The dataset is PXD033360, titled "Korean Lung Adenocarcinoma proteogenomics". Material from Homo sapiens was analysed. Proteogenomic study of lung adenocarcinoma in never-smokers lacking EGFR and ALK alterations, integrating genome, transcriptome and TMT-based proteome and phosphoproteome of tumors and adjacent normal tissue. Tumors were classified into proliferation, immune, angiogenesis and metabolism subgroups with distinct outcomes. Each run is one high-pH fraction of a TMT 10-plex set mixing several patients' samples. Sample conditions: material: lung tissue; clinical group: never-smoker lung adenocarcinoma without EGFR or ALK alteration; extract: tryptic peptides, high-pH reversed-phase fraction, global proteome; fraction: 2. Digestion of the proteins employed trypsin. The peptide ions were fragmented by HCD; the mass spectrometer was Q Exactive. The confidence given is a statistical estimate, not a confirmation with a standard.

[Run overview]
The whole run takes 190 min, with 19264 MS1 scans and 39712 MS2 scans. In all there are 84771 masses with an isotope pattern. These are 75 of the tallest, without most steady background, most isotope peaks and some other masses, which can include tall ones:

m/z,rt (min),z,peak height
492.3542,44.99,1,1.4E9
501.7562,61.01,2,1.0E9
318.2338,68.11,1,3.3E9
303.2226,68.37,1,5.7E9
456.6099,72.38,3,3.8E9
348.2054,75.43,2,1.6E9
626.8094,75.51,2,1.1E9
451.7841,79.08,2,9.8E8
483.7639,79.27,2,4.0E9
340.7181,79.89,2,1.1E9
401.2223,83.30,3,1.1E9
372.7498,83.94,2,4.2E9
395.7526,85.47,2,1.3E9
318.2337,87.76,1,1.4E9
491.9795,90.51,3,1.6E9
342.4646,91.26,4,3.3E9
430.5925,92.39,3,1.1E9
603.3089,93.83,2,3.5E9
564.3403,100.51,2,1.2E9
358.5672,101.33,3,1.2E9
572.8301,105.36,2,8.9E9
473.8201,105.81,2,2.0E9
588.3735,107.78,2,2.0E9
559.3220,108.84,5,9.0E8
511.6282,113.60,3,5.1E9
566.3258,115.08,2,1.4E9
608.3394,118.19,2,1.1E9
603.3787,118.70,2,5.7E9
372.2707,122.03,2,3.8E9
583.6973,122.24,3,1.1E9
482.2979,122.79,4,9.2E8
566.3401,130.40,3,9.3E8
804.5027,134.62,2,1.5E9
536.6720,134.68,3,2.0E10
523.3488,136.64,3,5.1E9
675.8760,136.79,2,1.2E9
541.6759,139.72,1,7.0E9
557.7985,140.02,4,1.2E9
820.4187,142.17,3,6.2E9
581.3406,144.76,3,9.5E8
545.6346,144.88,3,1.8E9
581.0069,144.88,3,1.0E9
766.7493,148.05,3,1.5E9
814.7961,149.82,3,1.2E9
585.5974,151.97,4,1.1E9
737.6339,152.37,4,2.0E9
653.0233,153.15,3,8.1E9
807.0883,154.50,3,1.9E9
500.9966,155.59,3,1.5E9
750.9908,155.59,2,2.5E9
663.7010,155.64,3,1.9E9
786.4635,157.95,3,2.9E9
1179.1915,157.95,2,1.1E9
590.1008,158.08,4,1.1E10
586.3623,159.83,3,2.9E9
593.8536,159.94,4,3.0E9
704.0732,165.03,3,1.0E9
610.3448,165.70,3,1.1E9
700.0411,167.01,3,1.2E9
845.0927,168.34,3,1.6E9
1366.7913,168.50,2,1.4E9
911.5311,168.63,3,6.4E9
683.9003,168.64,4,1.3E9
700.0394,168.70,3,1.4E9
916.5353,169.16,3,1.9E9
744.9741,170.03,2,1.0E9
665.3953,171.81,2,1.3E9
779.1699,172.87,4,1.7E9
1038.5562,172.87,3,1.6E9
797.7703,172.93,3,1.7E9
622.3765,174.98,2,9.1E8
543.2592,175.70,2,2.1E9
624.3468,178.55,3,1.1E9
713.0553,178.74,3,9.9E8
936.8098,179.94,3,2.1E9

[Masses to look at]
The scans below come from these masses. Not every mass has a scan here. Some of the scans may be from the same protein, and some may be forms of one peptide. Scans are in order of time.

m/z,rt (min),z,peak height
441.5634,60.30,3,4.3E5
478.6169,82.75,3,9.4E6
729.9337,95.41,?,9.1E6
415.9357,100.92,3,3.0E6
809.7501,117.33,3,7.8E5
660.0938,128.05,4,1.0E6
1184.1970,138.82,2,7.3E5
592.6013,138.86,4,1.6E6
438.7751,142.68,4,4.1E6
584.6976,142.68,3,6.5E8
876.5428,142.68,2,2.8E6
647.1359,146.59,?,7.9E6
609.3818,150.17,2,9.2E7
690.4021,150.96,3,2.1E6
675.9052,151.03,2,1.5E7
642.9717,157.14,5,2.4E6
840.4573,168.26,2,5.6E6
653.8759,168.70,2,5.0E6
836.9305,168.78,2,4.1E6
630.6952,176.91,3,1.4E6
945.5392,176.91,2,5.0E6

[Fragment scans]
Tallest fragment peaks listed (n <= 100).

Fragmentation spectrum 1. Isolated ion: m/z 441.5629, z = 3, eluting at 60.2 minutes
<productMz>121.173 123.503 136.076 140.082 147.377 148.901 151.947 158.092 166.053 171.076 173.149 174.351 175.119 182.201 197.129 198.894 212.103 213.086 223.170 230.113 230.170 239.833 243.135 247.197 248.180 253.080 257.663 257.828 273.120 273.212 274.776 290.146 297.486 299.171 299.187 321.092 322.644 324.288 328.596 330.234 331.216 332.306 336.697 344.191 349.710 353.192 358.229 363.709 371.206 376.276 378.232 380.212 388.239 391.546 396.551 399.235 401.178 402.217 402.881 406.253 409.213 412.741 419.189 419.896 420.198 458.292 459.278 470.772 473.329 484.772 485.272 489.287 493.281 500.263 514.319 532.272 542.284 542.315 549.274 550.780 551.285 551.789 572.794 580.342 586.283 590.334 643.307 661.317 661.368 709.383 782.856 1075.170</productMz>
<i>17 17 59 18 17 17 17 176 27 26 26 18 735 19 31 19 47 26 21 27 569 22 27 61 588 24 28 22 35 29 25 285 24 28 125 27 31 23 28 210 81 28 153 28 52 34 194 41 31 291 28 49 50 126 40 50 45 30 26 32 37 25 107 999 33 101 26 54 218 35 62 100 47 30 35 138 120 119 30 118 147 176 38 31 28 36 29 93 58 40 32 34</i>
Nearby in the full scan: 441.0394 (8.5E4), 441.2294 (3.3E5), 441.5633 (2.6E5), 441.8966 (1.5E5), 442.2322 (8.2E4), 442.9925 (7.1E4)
Matched peaks: 175.12 y1 +R | 290.15 y2 +D | 419.19 y3 +E | 532.27 y4 +L | 661.32 y5 +E | 409.21 y6(2+) +R | 358.23 b1 +[TMT6plex]-Q | 661.37 b3 +M[Oxidation]R | 158.09 y1-NH3 | 273.12 y2-NH3 | 401.18 y3-H2O | 643.31 y5-H2O | 330.23 a1 | 419.90 prec-CH4SO(3+) | 399.24 int REL | 230.17 intact tag
Candidates:
1) [TMT6plex]-QM[Oxidation]RELEDR as its M+1 isotope (confidence 99%)
Protein: Desmin (DES, P17661)

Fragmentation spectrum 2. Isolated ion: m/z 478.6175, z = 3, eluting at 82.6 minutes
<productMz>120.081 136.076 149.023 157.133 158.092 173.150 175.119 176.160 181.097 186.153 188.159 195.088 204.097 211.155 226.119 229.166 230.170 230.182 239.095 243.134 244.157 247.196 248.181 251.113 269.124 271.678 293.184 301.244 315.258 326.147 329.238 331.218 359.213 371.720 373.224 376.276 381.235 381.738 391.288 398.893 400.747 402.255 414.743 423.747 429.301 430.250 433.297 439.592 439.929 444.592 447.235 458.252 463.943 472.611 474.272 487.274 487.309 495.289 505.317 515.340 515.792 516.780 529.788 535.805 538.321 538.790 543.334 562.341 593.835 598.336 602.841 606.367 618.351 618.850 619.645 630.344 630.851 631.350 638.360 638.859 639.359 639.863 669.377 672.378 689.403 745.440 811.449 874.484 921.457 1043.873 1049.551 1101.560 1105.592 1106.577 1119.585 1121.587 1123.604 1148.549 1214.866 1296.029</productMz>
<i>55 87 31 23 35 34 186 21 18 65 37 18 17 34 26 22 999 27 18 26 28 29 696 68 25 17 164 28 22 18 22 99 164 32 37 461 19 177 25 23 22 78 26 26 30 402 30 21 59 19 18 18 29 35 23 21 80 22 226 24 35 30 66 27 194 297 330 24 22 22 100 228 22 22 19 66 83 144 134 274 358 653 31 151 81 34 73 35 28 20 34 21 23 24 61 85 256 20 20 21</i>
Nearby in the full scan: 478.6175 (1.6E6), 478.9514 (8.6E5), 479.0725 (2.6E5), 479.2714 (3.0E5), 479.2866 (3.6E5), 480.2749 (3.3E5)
Matched peaks: 376.28 y1 +K[TMT6plex] | 505.32 y2 +E | 606.37 y3 +T | 381.74 y4(2+) +R | 538.32 y7(2+) +ALE | 359.21 b1 +[TMT6plex]-E | 430.25 b2 +A | 543.33 b3 +L | 672.38 b4 +E | 414.74 b5(2+) +R | 529.79 b7(2+) +TE | 487.31 y2-H2O | 244.16 y2-H2O(2+) | 745.44 y4-NH3 | 373.22 y4-NH3(2+) | 874.48 y5-NH3 | 811.45 b5-NH3 | 331.22 a1 | 402.26 a2 | 515.34 a3 | 472.61 prec-H2O(3+) | 230.17 intact tag
Candidates:
1) [TMT6plex]-EALERTEK[TMT6plex] (confidence 99%)
Protein: Alpha-actinin-1 (ACTN1, P12814)

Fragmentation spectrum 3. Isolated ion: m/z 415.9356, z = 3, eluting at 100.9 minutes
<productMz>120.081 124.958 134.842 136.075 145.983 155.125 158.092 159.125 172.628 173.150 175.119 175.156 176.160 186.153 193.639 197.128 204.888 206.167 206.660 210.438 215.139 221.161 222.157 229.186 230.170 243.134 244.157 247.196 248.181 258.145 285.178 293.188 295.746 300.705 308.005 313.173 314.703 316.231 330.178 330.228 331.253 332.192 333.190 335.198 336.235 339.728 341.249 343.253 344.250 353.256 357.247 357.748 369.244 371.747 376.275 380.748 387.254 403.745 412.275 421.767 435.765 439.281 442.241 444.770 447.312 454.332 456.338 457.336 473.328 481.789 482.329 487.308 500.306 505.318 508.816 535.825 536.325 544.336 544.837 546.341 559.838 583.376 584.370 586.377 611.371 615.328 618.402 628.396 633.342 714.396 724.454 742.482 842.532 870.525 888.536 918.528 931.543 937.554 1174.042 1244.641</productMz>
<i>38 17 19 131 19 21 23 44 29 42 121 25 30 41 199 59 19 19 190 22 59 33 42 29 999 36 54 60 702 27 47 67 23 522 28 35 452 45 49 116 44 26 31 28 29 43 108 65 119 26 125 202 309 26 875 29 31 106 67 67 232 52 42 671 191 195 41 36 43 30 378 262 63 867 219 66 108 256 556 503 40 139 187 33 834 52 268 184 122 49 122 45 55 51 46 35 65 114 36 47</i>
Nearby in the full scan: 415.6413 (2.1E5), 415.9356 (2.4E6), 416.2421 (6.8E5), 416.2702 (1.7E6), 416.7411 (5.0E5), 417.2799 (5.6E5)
Matched peaks: none
Candidates: no confident match

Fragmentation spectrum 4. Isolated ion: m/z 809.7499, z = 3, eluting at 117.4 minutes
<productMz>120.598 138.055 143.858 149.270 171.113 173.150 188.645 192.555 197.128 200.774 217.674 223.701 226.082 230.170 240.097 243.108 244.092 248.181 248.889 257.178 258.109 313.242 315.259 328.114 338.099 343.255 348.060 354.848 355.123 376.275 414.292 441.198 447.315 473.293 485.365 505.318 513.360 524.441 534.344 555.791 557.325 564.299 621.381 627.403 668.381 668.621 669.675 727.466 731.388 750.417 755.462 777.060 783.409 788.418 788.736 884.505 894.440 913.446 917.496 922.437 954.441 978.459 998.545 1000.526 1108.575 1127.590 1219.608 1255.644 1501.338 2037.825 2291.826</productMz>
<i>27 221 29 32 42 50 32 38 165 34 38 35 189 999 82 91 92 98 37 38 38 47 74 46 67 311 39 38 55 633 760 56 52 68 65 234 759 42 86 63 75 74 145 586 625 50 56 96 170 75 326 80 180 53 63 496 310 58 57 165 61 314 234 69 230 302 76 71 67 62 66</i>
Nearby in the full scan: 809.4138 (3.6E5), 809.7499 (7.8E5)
Matched peaks: 376.28 y1 +K[TMT6plex] | 505.32 y2 +E | 668.38 y3 +Y | 783.41 y4 +D | 343.26 b1 +[TMT6plex]-L | 414.29 b2 +A | 513.36 b3 +V | 627.40 b4 +N | 755.46 b5 +Q | 884.51 b6 +E | 998.55 b7 +N | 1127.59 b8 +E | 1255.64 b9 +Q | 894.44 y5-H2O | 1108.58 y7-CH4SO | 315.26 a1 | 485.37 a3 | 727.47 a5 | 171.11 int AV | 226.08 int EN-H2O | 240.10 int QE-H2O | 243.11 int NQ | 244.09 int EN | 258.11 int QE | 230.17 intact tag
Candidates:
1) [TMT6plex]-LAVNQENEQLM[Oxidation]EDYEK[TMT6plex] (confidence 90%)
Protein: Alpha-actinin-1 (ACTN1, P12814)

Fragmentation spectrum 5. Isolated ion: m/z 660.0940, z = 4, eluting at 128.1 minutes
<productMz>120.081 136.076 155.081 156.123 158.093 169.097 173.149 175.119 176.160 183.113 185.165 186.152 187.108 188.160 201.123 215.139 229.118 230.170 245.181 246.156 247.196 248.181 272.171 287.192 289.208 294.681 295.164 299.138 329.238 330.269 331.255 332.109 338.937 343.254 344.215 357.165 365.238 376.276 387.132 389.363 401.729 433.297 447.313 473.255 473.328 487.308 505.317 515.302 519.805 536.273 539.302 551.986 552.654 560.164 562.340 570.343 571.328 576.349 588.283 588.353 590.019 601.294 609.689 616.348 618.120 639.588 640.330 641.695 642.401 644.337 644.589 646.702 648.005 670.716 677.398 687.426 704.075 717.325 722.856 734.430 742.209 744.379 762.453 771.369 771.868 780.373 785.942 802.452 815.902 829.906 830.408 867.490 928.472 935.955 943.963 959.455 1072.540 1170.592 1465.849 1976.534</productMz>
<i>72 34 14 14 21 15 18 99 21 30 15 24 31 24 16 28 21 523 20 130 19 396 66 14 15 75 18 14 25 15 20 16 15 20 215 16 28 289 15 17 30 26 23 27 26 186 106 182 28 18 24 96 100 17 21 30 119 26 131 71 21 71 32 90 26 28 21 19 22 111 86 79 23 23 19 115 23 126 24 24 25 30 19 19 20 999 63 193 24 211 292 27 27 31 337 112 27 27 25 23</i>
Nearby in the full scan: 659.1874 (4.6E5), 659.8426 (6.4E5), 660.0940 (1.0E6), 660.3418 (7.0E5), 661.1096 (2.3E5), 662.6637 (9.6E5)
Matched peaks: 376.28 y1 +K[TMT6plex] | 505.32 y2 +E | 344.22 b1 +[TMT6plex]-N | 473.26 b2 +E | 588.28 b3 +D | 717.33 b4 +E | 830.41 b5 +L | 959.46 b6 +E | 1072.54 b7 +L | 722.86 b10(2+) +RES | 780.37 b11(2+) +D | 829.91 b12(2+) +V | 943.96 b14(2+) +ID | 487.31 y2-H2O | 588.35 y3-CH4SO | 687.43 y4-CH4SO | 802.45 y5-CH4SO | 771.37 b11-H2O(2+) | 201.12 int ID-CO | 229.12 int ID | 332.11 int ESD | 230.17 intact tag | 771.87 b11-H2O(2+) iso1
Candidates:
1) [TMT6plex]-NEDELELRESDVIDVM[Oxidation]EK[TMT6plex] (confidence 90%)
Protein: Sorbin and SH3 domain-containing protein 2 (SORBS2, O94875)

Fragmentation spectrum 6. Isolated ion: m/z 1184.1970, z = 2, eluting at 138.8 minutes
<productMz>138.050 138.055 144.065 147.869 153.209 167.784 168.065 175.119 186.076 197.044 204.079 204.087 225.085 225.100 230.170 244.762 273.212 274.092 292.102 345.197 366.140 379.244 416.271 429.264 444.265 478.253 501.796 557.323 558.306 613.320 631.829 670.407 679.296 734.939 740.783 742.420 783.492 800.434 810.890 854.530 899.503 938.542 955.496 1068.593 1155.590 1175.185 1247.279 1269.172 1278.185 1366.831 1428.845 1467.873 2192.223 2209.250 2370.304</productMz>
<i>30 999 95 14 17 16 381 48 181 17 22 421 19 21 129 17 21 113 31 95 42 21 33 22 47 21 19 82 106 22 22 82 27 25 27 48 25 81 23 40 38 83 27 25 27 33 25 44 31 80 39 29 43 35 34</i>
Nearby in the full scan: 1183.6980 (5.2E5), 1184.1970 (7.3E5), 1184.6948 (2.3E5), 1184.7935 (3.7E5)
Matched peaks: 175.12 y1 +R | 742.42 y7 | 938.54 y9 +PV | 1366.83 y11 +AK[TMT6plex] | 1467.87 y12 +T | 345.20 b1 +[TMT6plex]-D | 444.27 b2 +V | 558.31 b3 +N | 800.43 b5 +LE | 899.50 b6 +V | 1428.85 b9 +TAK[TMT6plex] | 416.27 a2 | 1175.19 prec-NH3(2+) | 230.17 intact tag
Candidates:
1) [TMT6plex]-DVNLEVTAK[TMT6plex]PVPLNSGVR as its M+1 isotope (confidence 99%)
Protein: N-myc-interactor (NMI, Q13287)

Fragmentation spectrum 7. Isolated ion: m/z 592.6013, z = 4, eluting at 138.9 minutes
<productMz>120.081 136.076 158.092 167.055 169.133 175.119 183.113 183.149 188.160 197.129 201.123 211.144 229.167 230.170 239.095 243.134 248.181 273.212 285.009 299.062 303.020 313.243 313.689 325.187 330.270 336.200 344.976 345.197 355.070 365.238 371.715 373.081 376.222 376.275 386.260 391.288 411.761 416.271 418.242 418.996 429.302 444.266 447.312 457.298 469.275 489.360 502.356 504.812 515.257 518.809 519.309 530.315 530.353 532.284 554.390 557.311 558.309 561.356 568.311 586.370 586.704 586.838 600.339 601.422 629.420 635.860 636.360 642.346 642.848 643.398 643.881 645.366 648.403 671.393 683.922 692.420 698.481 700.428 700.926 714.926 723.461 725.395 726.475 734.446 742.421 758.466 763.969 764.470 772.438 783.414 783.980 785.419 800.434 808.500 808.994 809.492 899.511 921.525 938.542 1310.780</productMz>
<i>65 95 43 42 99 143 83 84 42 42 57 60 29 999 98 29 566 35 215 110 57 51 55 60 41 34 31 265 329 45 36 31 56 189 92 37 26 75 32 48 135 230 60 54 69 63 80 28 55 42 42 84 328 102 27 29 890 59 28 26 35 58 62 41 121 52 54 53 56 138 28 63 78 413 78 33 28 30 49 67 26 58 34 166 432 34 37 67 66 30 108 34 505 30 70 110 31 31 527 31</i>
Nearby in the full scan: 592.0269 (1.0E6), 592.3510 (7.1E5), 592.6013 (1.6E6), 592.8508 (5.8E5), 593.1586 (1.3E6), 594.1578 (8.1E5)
Matched peaks: 175.12 y1 +R | 418.24 y4 +SGV | 532.28 y5 +N | 645.37 y6 +L | 742.42 y7 +P | 371.72 y7(2+) | 938.54 y9 +PV | 648.40 y10(2+) +K[TMT6plex] | 683.92 y11(2+) +A | 734.45 y12(2+) +T | 783.98 y13(2+) +V | 345.20 b1 +[TMT6plex]-D | 444.27 b2 +V | 558.31 b3 +N | 671.39 b4 +L | 800.43 b5 +E | 899.51 b6 +V | 714.93 b9(2+) +TAK[TMT6plex] | 158.09 y1-NH3 | 515.26 y5-NH3 | 725.40 y7-NH3 | 783.41 b5-NH3 | 416.27 a2 | 530.32 a3 | 643.40 a4 | 772.44 a5 | 169.13 int PV-CO | 183.11 int VT-H2O | 183.15 int PL-CO | 197.13 int PV | 201.12 int VT | 211.14 int PL | 243.13 int LE | 325.19 int PLN | 429.30 int AK[TMT6plex] | 530.35 int TAK[TMT6plex] | 554.39 int K[TMT6plex]PV | 568.31 int PLNSGV | 629.42 int VTAK[TMT6plex] | 230.17 intact tag
Candidates:
1) [TMT6plex]-DVNLEVTAK[TMT6plex]PVPLNSGVR as its M+1 isotope (confidence 99%)
Protein: N-myc-interactor (NMI, Q13287)

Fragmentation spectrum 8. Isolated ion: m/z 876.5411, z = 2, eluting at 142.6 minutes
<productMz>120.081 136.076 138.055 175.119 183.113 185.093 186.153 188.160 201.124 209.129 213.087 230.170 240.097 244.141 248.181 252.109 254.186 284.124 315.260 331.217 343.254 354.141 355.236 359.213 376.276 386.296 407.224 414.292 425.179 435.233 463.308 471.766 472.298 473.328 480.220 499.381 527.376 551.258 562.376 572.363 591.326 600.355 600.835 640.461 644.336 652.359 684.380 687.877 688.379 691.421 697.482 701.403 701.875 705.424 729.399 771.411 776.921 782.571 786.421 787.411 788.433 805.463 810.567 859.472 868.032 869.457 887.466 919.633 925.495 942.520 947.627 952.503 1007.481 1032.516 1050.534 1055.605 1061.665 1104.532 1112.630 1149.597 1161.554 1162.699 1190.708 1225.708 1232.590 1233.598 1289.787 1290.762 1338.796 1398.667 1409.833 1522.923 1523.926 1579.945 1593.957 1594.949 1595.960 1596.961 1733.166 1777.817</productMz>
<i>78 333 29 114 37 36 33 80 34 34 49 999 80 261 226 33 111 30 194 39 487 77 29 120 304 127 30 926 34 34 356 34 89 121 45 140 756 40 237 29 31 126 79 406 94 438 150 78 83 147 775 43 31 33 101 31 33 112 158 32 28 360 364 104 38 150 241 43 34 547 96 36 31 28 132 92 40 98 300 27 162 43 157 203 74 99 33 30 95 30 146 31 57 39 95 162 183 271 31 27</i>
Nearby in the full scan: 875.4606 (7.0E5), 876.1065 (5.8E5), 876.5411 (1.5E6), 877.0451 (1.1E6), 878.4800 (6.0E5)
Matched peaks: 376.28 y1 +K[TMT6plex] | 463.31 y2 +S | 562.38 y3 +V | 691.42 y4 +E | 805.46 y5 +N | 942.52 y6 +H | 471.77 y6(2+) | 1055.61 y7 +I | 1112.63 y8 +G | 1225.71 y9 +L | 1338.80 y10 +I | 1409.83 y11 +A | 705.42 y11(2+) | 343.25 b1 +[TMT6plex]-L | 414.29 b2 +A | 527.38 b3 +I | 640.46 b4 +L | 697.48 b5 +G | 810.57 b6 +I | 947.63 b7 +H | 1061.67 b8 +N | 1190.71 b9 +E | 1289.79 b10 +V | 788.43 y5-NH3 | 925.50 y6-NH3 | 315.26 a1 | 386.30 a2 | 499.38 a3 | 782.57 a6 | 919.63 a7 | 868.03 prec-NH3(2+) | 252.11 int HN | 355.24 int AILG | 480.22 int HNEV | 230.17 intact tag
Candidates:
1) [TMT6plex]-LAILGIHNEVSK[TMT6plex] (confidence 99%)
Protein: Alpha-actinin-1 (ACTN1, P12814)

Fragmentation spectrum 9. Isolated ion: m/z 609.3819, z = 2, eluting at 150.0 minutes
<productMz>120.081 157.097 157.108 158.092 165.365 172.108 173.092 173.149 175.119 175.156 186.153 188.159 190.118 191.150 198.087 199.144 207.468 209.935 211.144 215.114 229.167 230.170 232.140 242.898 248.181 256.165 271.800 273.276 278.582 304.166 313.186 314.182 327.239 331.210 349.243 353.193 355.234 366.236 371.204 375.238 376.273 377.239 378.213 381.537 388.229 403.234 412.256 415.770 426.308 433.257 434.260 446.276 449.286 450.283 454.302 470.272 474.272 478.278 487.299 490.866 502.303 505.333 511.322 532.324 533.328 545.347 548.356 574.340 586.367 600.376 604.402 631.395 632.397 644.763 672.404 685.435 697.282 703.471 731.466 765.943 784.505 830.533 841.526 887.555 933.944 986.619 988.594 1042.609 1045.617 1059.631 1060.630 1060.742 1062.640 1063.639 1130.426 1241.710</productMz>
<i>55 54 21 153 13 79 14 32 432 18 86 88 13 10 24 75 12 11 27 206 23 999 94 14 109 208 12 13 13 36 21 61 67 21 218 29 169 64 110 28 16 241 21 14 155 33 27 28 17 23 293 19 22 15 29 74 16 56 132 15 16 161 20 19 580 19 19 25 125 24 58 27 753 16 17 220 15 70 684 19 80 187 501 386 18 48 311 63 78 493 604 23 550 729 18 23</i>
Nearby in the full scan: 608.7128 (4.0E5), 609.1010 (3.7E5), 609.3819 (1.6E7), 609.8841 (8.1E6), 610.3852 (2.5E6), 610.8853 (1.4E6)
Matched peaks: 175.12 y1 +R | 232.14 y2 +G | 331.21 y3 +V | 388.23 y4 +G | 487.30 y5 +V | 586.37 y6 +V | 685.44 y7 +V | 784.51 y8 +V | 841.53 y9 +G | 377.24 b1 +[TMT6plex]-F | 434.26 b2 +G | 533.33 b3 +V | 632.40 b4 +V | 731.47 b5 +V | 830.53 b6 +V | 887.56 b7 +G | 986.62 b8 +V | 157.11 y1-H2O | 158.09 y1-NH3 | 215.11 y2-NH3 | 314.18 y3-NH3 | 371.20 y4-NH3 | 470.27 y5-NH3 | 349.24 a1 | 505.33 a3 | 604.40 a4 | 703.47 a5 | 600.38 prec-H2O(2+) | 157.10 int GV | 199.14 int VV | 256.17 int GVV | 313.19 int VGVG | 355.23 int GVVV | 120.08 immonium F | 230.17 intact tag
Candidates:
1) [TMT6plex]-FGVVVVGVGR (confidence 99%)
Protein: Biliverdin reductase A (BLVRA, P53004)

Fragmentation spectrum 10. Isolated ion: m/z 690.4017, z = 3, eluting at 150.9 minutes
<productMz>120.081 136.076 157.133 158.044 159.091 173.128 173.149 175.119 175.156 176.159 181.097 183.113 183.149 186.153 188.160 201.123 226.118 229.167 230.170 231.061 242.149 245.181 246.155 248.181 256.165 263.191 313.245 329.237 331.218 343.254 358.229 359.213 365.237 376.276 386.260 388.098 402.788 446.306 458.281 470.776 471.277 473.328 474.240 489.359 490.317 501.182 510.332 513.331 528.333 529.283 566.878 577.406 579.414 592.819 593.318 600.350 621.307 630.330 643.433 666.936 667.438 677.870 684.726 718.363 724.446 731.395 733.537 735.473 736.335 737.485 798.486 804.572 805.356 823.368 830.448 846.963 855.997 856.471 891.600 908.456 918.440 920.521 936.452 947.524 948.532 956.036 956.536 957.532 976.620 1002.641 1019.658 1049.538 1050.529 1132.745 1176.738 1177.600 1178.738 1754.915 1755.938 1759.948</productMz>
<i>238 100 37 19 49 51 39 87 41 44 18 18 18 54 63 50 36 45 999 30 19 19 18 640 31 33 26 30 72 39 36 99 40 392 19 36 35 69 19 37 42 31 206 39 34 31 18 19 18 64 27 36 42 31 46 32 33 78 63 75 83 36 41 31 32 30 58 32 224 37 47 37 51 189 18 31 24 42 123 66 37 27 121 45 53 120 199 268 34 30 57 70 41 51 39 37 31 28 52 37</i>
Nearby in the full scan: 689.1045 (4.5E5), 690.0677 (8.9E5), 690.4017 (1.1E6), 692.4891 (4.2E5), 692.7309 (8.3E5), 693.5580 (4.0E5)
Matched peaks: 376.28 y1 +K[TMT6plex] | 733.54 y2 +K[TMT6plex] | 804.57 y3 +A | 402.79 y3(2+) | 891.60 y4 +S | 446.31 y4(2+) | 1019.66 y5 +Q | 510.33 y5(2+) | 1132.75 y6 +L | 566.88 y6(2+) | 666.94 y8(2+) +SL | 724.45 y9(2+) +D | 359.21 b1 +[TMT6plex]-E | 474.24 b2 +D | 621.31 b3 +F | 736.34 b4 +D | 823.37 b5 +S | 936.45 b6 +L | 1049.54 b7 +L | 1177.60 b8 +Q | 846.96 b11(2+) +SAK[TMT6plex] | 1002.64 y5-NH3 | 805.36 b5-H2O | 918.44 b6-H2O | 331.22 a1 | 593.32 a3 | 908.46 a6 | 120.08 immonium F | 230.17 intact tag | 667.44 y8(2+) iso1
Candidates:
1) [TMT6plex]-EDFDSLLQSAK[TMT6plex]K[TMT6plex] as its M+1 isotope (confidence 99%)
Protein: Amino acid transporter heavy chain SLC3A2 (SLC3A2, P08195)

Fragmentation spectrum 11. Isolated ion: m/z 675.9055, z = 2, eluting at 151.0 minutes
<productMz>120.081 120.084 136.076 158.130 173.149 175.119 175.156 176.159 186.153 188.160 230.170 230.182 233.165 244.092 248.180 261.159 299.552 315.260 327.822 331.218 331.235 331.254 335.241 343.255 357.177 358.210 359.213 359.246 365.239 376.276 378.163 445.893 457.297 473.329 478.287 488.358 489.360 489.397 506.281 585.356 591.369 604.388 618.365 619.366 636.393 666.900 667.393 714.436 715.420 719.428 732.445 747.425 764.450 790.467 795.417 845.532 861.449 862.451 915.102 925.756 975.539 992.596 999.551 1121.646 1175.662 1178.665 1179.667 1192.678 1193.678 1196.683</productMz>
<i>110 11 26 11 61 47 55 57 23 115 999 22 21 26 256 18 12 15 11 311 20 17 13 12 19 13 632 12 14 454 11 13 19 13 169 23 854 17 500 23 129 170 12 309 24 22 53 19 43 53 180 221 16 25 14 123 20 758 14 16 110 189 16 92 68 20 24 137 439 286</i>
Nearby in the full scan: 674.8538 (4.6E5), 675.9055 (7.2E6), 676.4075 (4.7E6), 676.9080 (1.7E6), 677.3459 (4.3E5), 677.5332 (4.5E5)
Matched peaks: 376.28 y1 +K[TMT6plex] | 489.36 y2 +L | 604.39 y3 +D | 732.45 y4 +Q | 845.53 y5 +L | 992.60 y6 +F | 359.21 b1 +[TMT6plex]-E | 506.28 b2 +F | 619.37 b3 +L | 747.43 b4 +Q | 862.45 b5 +D | 975.54 b6 +L | 359.25 y1-NH3 | 714.44 y4-H2O | 715.42 y4-NH3 | 358.21 y4-NH3(2+) | 331.22 a1 | 478.29 a2 | 591.37 a3 | 719.43 a4 | 666.90 prec-H2O(2+) | 667.39 prec-NH3(2+) | 233.17 int FL-CO | 244.09 int QD | 261.16 int FL | 357.18 int LQD | 120.08 immonium F | 230.17 intact tag
Candidates:
1) [TMT6plex]-EFLQDLK[TMT6plex] (confidence 99%)
Protein: Acidic fibroblast growth factor intracellular-binding protein (FIBP, O43427)

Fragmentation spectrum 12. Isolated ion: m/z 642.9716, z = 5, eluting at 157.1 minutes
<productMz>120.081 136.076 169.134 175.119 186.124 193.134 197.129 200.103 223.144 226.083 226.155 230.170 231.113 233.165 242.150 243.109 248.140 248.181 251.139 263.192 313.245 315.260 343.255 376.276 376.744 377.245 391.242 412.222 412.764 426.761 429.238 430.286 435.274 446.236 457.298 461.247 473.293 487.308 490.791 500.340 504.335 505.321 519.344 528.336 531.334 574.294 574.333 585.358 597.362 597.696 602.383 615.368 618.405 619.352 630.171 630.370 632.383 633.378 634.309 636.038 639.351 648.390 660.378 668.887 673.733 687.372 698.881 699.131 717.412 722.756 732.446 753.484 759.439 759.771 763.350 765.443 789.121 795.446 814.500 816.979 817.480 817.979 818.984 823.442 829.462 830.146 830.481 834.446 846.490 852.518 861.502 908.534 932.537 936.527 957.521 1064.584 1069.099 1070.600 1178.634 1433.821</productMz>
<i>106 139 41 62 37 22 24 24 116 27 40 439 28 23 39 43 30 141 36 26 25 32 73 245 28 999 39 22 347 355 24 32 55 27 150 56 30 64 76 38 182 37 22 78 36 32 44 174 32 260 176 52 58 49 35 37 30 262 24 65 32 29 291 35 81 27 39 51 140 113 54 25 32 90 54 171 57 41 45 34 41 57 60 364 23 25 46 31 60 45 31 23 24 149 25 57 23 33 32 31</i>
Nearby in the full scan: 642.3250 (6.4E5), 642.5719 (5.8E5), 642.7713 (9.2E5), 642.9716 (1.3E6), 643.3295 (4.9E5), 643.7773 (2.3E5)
Matched peaks: 376.28 y1 +K[TMT6plex] | 505.32 y2 +E | 618.41 y3 +L | 619.35 y8(2+) | 668.89 y9(2+) +V | 1433.82 y10 +P | 717.41 y10(2+) | 597.70 y11(3+) +K[TMT6plex] | 636.04 y12(3+) +D | 673.73 y13(3+) +I | 722.76 y14(3+) +F | 765.44 y15(3+) +Q | 789.12 y16(3+) +A | 343.26 b1 +[TMT6plex]-I | 457.30 b2 +N | 528.34 b3 +A | 585.36 b4 +G | 487.31 y2-H2O | 814.50 y5-NH3 | 660.38 y9-NH3(2+) | 852.52 b7-CH4SO | 315.26 a1 | 500.34 a3 | 243.11 int NAG | 120.08 immonium F | 230.17 intact tag
Candidates:
1) [TMT6plex]-INAGM[Oxidation]LAQFIDK[TMT6plex]PVC[Carbamidomethyl]FVGRLEK[TMT6plex] as its M+1 isotope (confidence 98%)
Protein: Replication protein A 14 kDa subunit (RPA3, P35244)

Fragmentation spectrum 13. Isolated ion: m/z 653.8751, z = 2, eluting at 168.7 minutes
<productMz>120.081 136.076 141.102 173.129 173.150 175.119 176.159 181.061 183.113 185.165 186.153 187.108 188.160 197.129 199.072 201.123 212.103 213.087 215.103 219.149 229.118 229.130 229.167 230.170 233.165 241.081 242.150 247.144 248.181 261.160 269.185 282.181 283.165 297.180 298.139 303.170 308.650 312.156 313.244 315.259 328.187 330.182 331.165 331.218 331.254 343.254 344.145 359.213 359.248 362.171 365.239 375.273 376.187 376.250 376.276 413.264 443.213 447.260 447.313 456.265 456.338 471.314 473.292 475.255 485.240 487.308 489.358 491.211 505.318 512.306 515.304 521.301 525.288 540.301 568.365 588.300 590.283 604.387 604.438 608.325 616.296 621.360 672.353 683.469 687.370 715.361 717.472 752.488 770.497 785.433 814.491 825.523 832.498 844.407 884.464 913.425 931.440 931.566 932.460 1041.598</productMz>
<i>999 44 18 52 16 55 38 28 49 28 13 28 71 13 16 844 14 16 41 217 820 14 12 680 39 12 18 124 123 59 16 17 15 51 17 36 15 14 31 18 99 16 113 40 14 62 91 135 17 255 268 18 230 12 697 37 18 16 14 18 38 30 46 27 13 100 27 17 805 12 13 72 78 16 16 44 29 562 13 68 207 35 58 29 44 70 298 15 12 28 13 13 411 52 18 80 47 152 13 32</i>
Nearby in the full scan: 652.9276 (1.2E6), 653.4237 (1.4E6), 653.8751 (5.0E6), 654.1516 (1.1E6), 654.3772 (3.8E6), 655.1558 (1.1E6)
Matched peaks: 376.28 y1 +K[TMT6plex] | 505.32 y2 +E | 604.39 y3 +V | 717.47 y4 +L | 832.50 y5 +D | 931.57 y6 +V | 229.12 b2 +DL | 376.19 b3 +F | 475.26 b4 +V | 590.28 b5 +D | 359.25 y1-NH3 | 487.31 y2-H2O | 814.49 y5-H2O | 201.12 a2 | 447.26 a4 | 187.11 int VD-CO | 215.10 int VD | 219.15 int FV-CO | 233.17 int LF-CO | 247.14 int FV | 261.16 int LF | 328.19 int VDL | 362.17 int FVD | 120.08 immonium F | 230.17 intact tag
Candidates:
1) DLFVDLVEK[TMT6plex] (confidence 99%)
Protein: Acidic fibroblast growth factor intracellular-binding protein (FIBP, O43427)

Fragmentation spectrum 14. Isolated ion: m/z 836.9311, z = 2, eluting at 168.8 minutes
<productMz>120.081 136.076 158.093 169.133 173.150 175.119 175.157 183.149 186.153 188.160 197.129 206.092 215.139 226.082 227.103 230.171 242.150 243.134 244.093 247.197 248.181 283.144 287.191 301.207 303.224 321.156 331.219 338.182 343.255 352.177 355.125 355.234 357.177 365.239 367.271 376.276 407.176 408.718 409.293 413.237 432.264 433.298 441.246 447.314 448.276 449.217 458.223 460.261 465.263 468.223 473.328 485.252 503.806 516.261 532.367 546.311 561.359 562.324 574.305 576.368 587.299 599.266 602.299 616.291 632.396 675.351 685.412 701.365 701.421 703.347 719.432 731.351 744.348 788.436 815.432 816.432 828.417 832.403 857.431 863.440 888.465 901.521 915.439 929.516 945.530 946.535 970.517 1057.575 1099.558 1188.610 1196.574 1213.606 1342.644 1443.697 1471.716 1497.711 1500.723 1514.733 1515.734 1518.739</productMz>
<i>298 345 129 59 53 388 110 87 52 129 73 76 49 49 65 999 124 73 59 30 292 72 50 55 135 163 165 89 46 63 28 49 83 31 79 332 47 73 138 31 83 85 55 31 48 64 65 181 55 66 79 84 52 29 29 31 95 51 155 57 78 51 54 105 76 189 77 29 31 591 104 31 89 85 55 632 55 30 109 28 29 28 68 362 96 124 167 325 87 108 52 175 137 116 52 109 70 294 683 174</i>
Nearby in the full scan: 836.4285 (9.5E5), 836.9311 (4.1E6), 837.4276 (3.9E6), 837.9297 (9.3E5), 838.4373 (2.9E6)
Matched peaks: 175.12 y1 +R | 338.18 y2 +Y | 485.25 y3 +F | 616.29 y4 +M | 744.35 y5 +Q | 857.43 y6 +L | 970.52 y7 +L | 1099.56 y8 +E | 1213.61 y9 +N | 1342.64 y10 +E | 331.22 b1 +[TMT6plex]-T | 460.26 b2 +E | 574.31 b3 +N | 703.35 b4 +E | 816.43 b5 +L | 929.52 b6 +L | 1057.58 b7 +Q | 1188.61 b8 +M | 158.09 y1-NH3 | 321.16 y2-NH3 | 468.22 y3-NH3 | 599.27 y4-NH3 | 1196.57 y9-NH3 | 303.22 a1 | 432.26 a2 | 546.31 a3 | 675.35 a4 | 788.44 a5 | 901.52 a6 | 828.42 prec-NH3(2+) | 215.14 int EL-CO | 226.08 int EN-H2O | 242.15 int LQ | 243.13 int EL | 244.09 int EN | 355.23 int LLQ | 357.18 int NEL | 407.18 int QMF | 120.08 immonium F | 136.08 immonium Y | 230.17 intact tag
Candidates:
1) [TMT6plex]-TENELLQMFYR (confidence 99%)
Protein: Coronin-2A (CORO2A, Q92828)

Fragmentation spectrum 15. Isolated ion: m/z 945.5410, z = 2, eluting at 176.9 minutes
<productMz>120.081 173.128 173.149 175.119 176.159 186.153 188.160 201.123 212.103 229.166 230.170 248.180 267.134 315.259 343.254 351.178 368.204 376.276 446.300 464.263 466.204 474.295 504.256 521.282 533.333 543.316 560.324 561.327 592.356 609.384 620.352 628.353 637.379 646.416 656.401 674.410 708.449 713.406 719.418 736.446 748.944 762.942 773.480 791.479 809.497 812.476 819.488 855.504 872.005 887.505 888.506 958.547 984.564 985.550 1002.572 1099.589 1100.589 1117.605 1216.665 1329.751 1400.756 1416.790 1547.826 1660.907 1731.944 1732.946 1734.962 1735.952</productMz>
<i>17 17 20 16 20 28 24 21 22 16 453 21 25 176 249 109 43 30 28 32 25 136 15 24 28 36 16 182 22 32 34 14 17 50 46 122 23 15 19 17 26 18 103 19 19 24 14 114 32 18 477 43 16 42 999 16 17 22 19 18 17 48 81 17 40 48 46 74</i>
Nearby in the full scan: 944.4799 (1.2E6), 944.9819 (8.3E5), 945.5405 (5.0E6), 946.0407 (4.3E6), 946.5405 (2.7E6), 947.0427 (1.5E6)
Matched peaks: 267.13 y2 +TF | 791.48 y7 | 1002.57 y9 +PN | 1117.61 y10 +D | 1216.67 y11 +V | 1329.75 y12 +I | 1416.79 y13 +S | 1547.83 y14 +M | 343.25 b1 +[TMT6plex]-I | 474.30 b2 +M | 561.33 b3 +S | 674.41 b4 +I | 773.48 b5 +V | 888.51 b6 +D | 985.55 b7 +P | 628.35 b9(2+) +NR | 713.41 b11(2+) +LG | 762.94 b12(2+) +V | 812.48 b13(2+) +V | 887.51 y8-H2O | 984.56 y9-H2O | 543.32 b3-H2O | 656.40 b4-H2O | 315.26 a1 | 446.30 a2 | 533.33 a3 | 646.42 a4 | 173.13 int SI-CO | 201.12 int SI | 212.10 int PN | 368.20 int PNR | 637.38 int PNRLGV | 120.08 immonium F | 230.17 intact tag
Candidates:
1) [TMT6plex]-IMSIVDPNRLGVVTF (confidence 99%)
Protein: Alpha-actinin-1 (ACTN1, P12814)

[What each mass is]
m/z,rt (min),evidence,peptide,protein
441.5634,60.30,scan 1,[TMT6plex]-QM[Oxidation]RELEDR as its M+1 isotope,DES
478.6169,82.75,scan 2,[TMT6plex]-EALERTEK[TMT6plex],ACTN1
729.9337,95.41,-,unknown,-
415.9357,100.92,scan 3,unknown,-
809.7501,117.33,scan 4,[TMT6plex]-LAVNQENEQLM[Oxidation]EDYEK[TMT6plex],ACTN1
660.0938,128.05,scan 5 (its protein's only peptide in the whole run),[TMT6plex]-NEDELELRESDVIDVM[Oxidation]EK[TMT6plex],SORBS2 (rests on one peptide)
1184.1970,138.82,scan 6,[TMT6plex]-DVNLEVTAK[TMT6plex]PVPLNSGVR as its M+1 isotope,NMI
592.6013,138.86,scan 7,[TMT6plex]-DVNLEVTAK[TMT6plex]PVPLNSGVR as its M+1 isotope,NMI
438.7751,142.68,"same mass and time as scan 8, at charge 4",[TMT6plex]-LAILGIHNEVSK[TMT6plex],ACTN1
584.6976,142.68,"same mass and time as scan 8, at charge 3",[TMT6plex]-LAILGIHNEVSK[TMT6plex],ACTN1
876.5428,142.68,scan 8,[TMT6plex]-LAILGIHNEVSK[TMT6plex],ACTN1
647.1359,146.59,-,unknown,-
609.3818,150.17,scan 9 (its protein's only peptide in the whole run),[TMT6plex]-FGVVVVGVGR,BLVRA (rests on one peptide)
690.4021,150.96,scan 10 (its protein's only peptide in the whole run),[TMT6plex]-EDFDSLLQSAK[TMT6plex]K[TMT6plex] as its M+1 isotope,SLC3A2 (rests on one peptide)
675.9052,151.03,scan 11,[TMT6plex]-EFLQDLK[TMT6plex],FIBP
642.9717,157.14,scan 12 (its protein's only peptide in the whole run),[TMT6plex]-INAGM[Oxidation]LAQFIDK[TMT6plex]PVC[Carbamidomethyl]FVGRLEK[TMT6plex] as its M+1 isotope,RPA3 (rests on one peptide)
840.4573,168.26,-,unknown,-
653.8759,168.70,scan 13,DLFVDLVEK[TMT6plex],FIBP
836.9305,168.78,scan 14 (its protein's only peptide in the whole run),[TMT6plex]-TENELLQMFYR,CORO2A (rests on one peptide)
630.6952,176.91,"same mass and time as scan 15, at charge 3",[TMT6plex]-IMSIVDPNRLGVVTF,ACTN1
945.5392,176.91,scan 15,[TMT6plex]-IMSIVDPNRLGVVTF,ACTN1

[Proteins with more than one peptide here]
- Scans 2, 4, 8 and 15: 4 peptides of Alpha-actinin-1 (ACTN1, P12814). These scans cover residues 266-281, 495-502, 566-577 and 795-809 of its 892 residues.
- Scans 11 and 13: 2 peptides of Acidic fibroblast growth factor intracellular-binding protein (FIBP, O43427). These scans cover residues 236-242 and 301-309 of its 364 residues.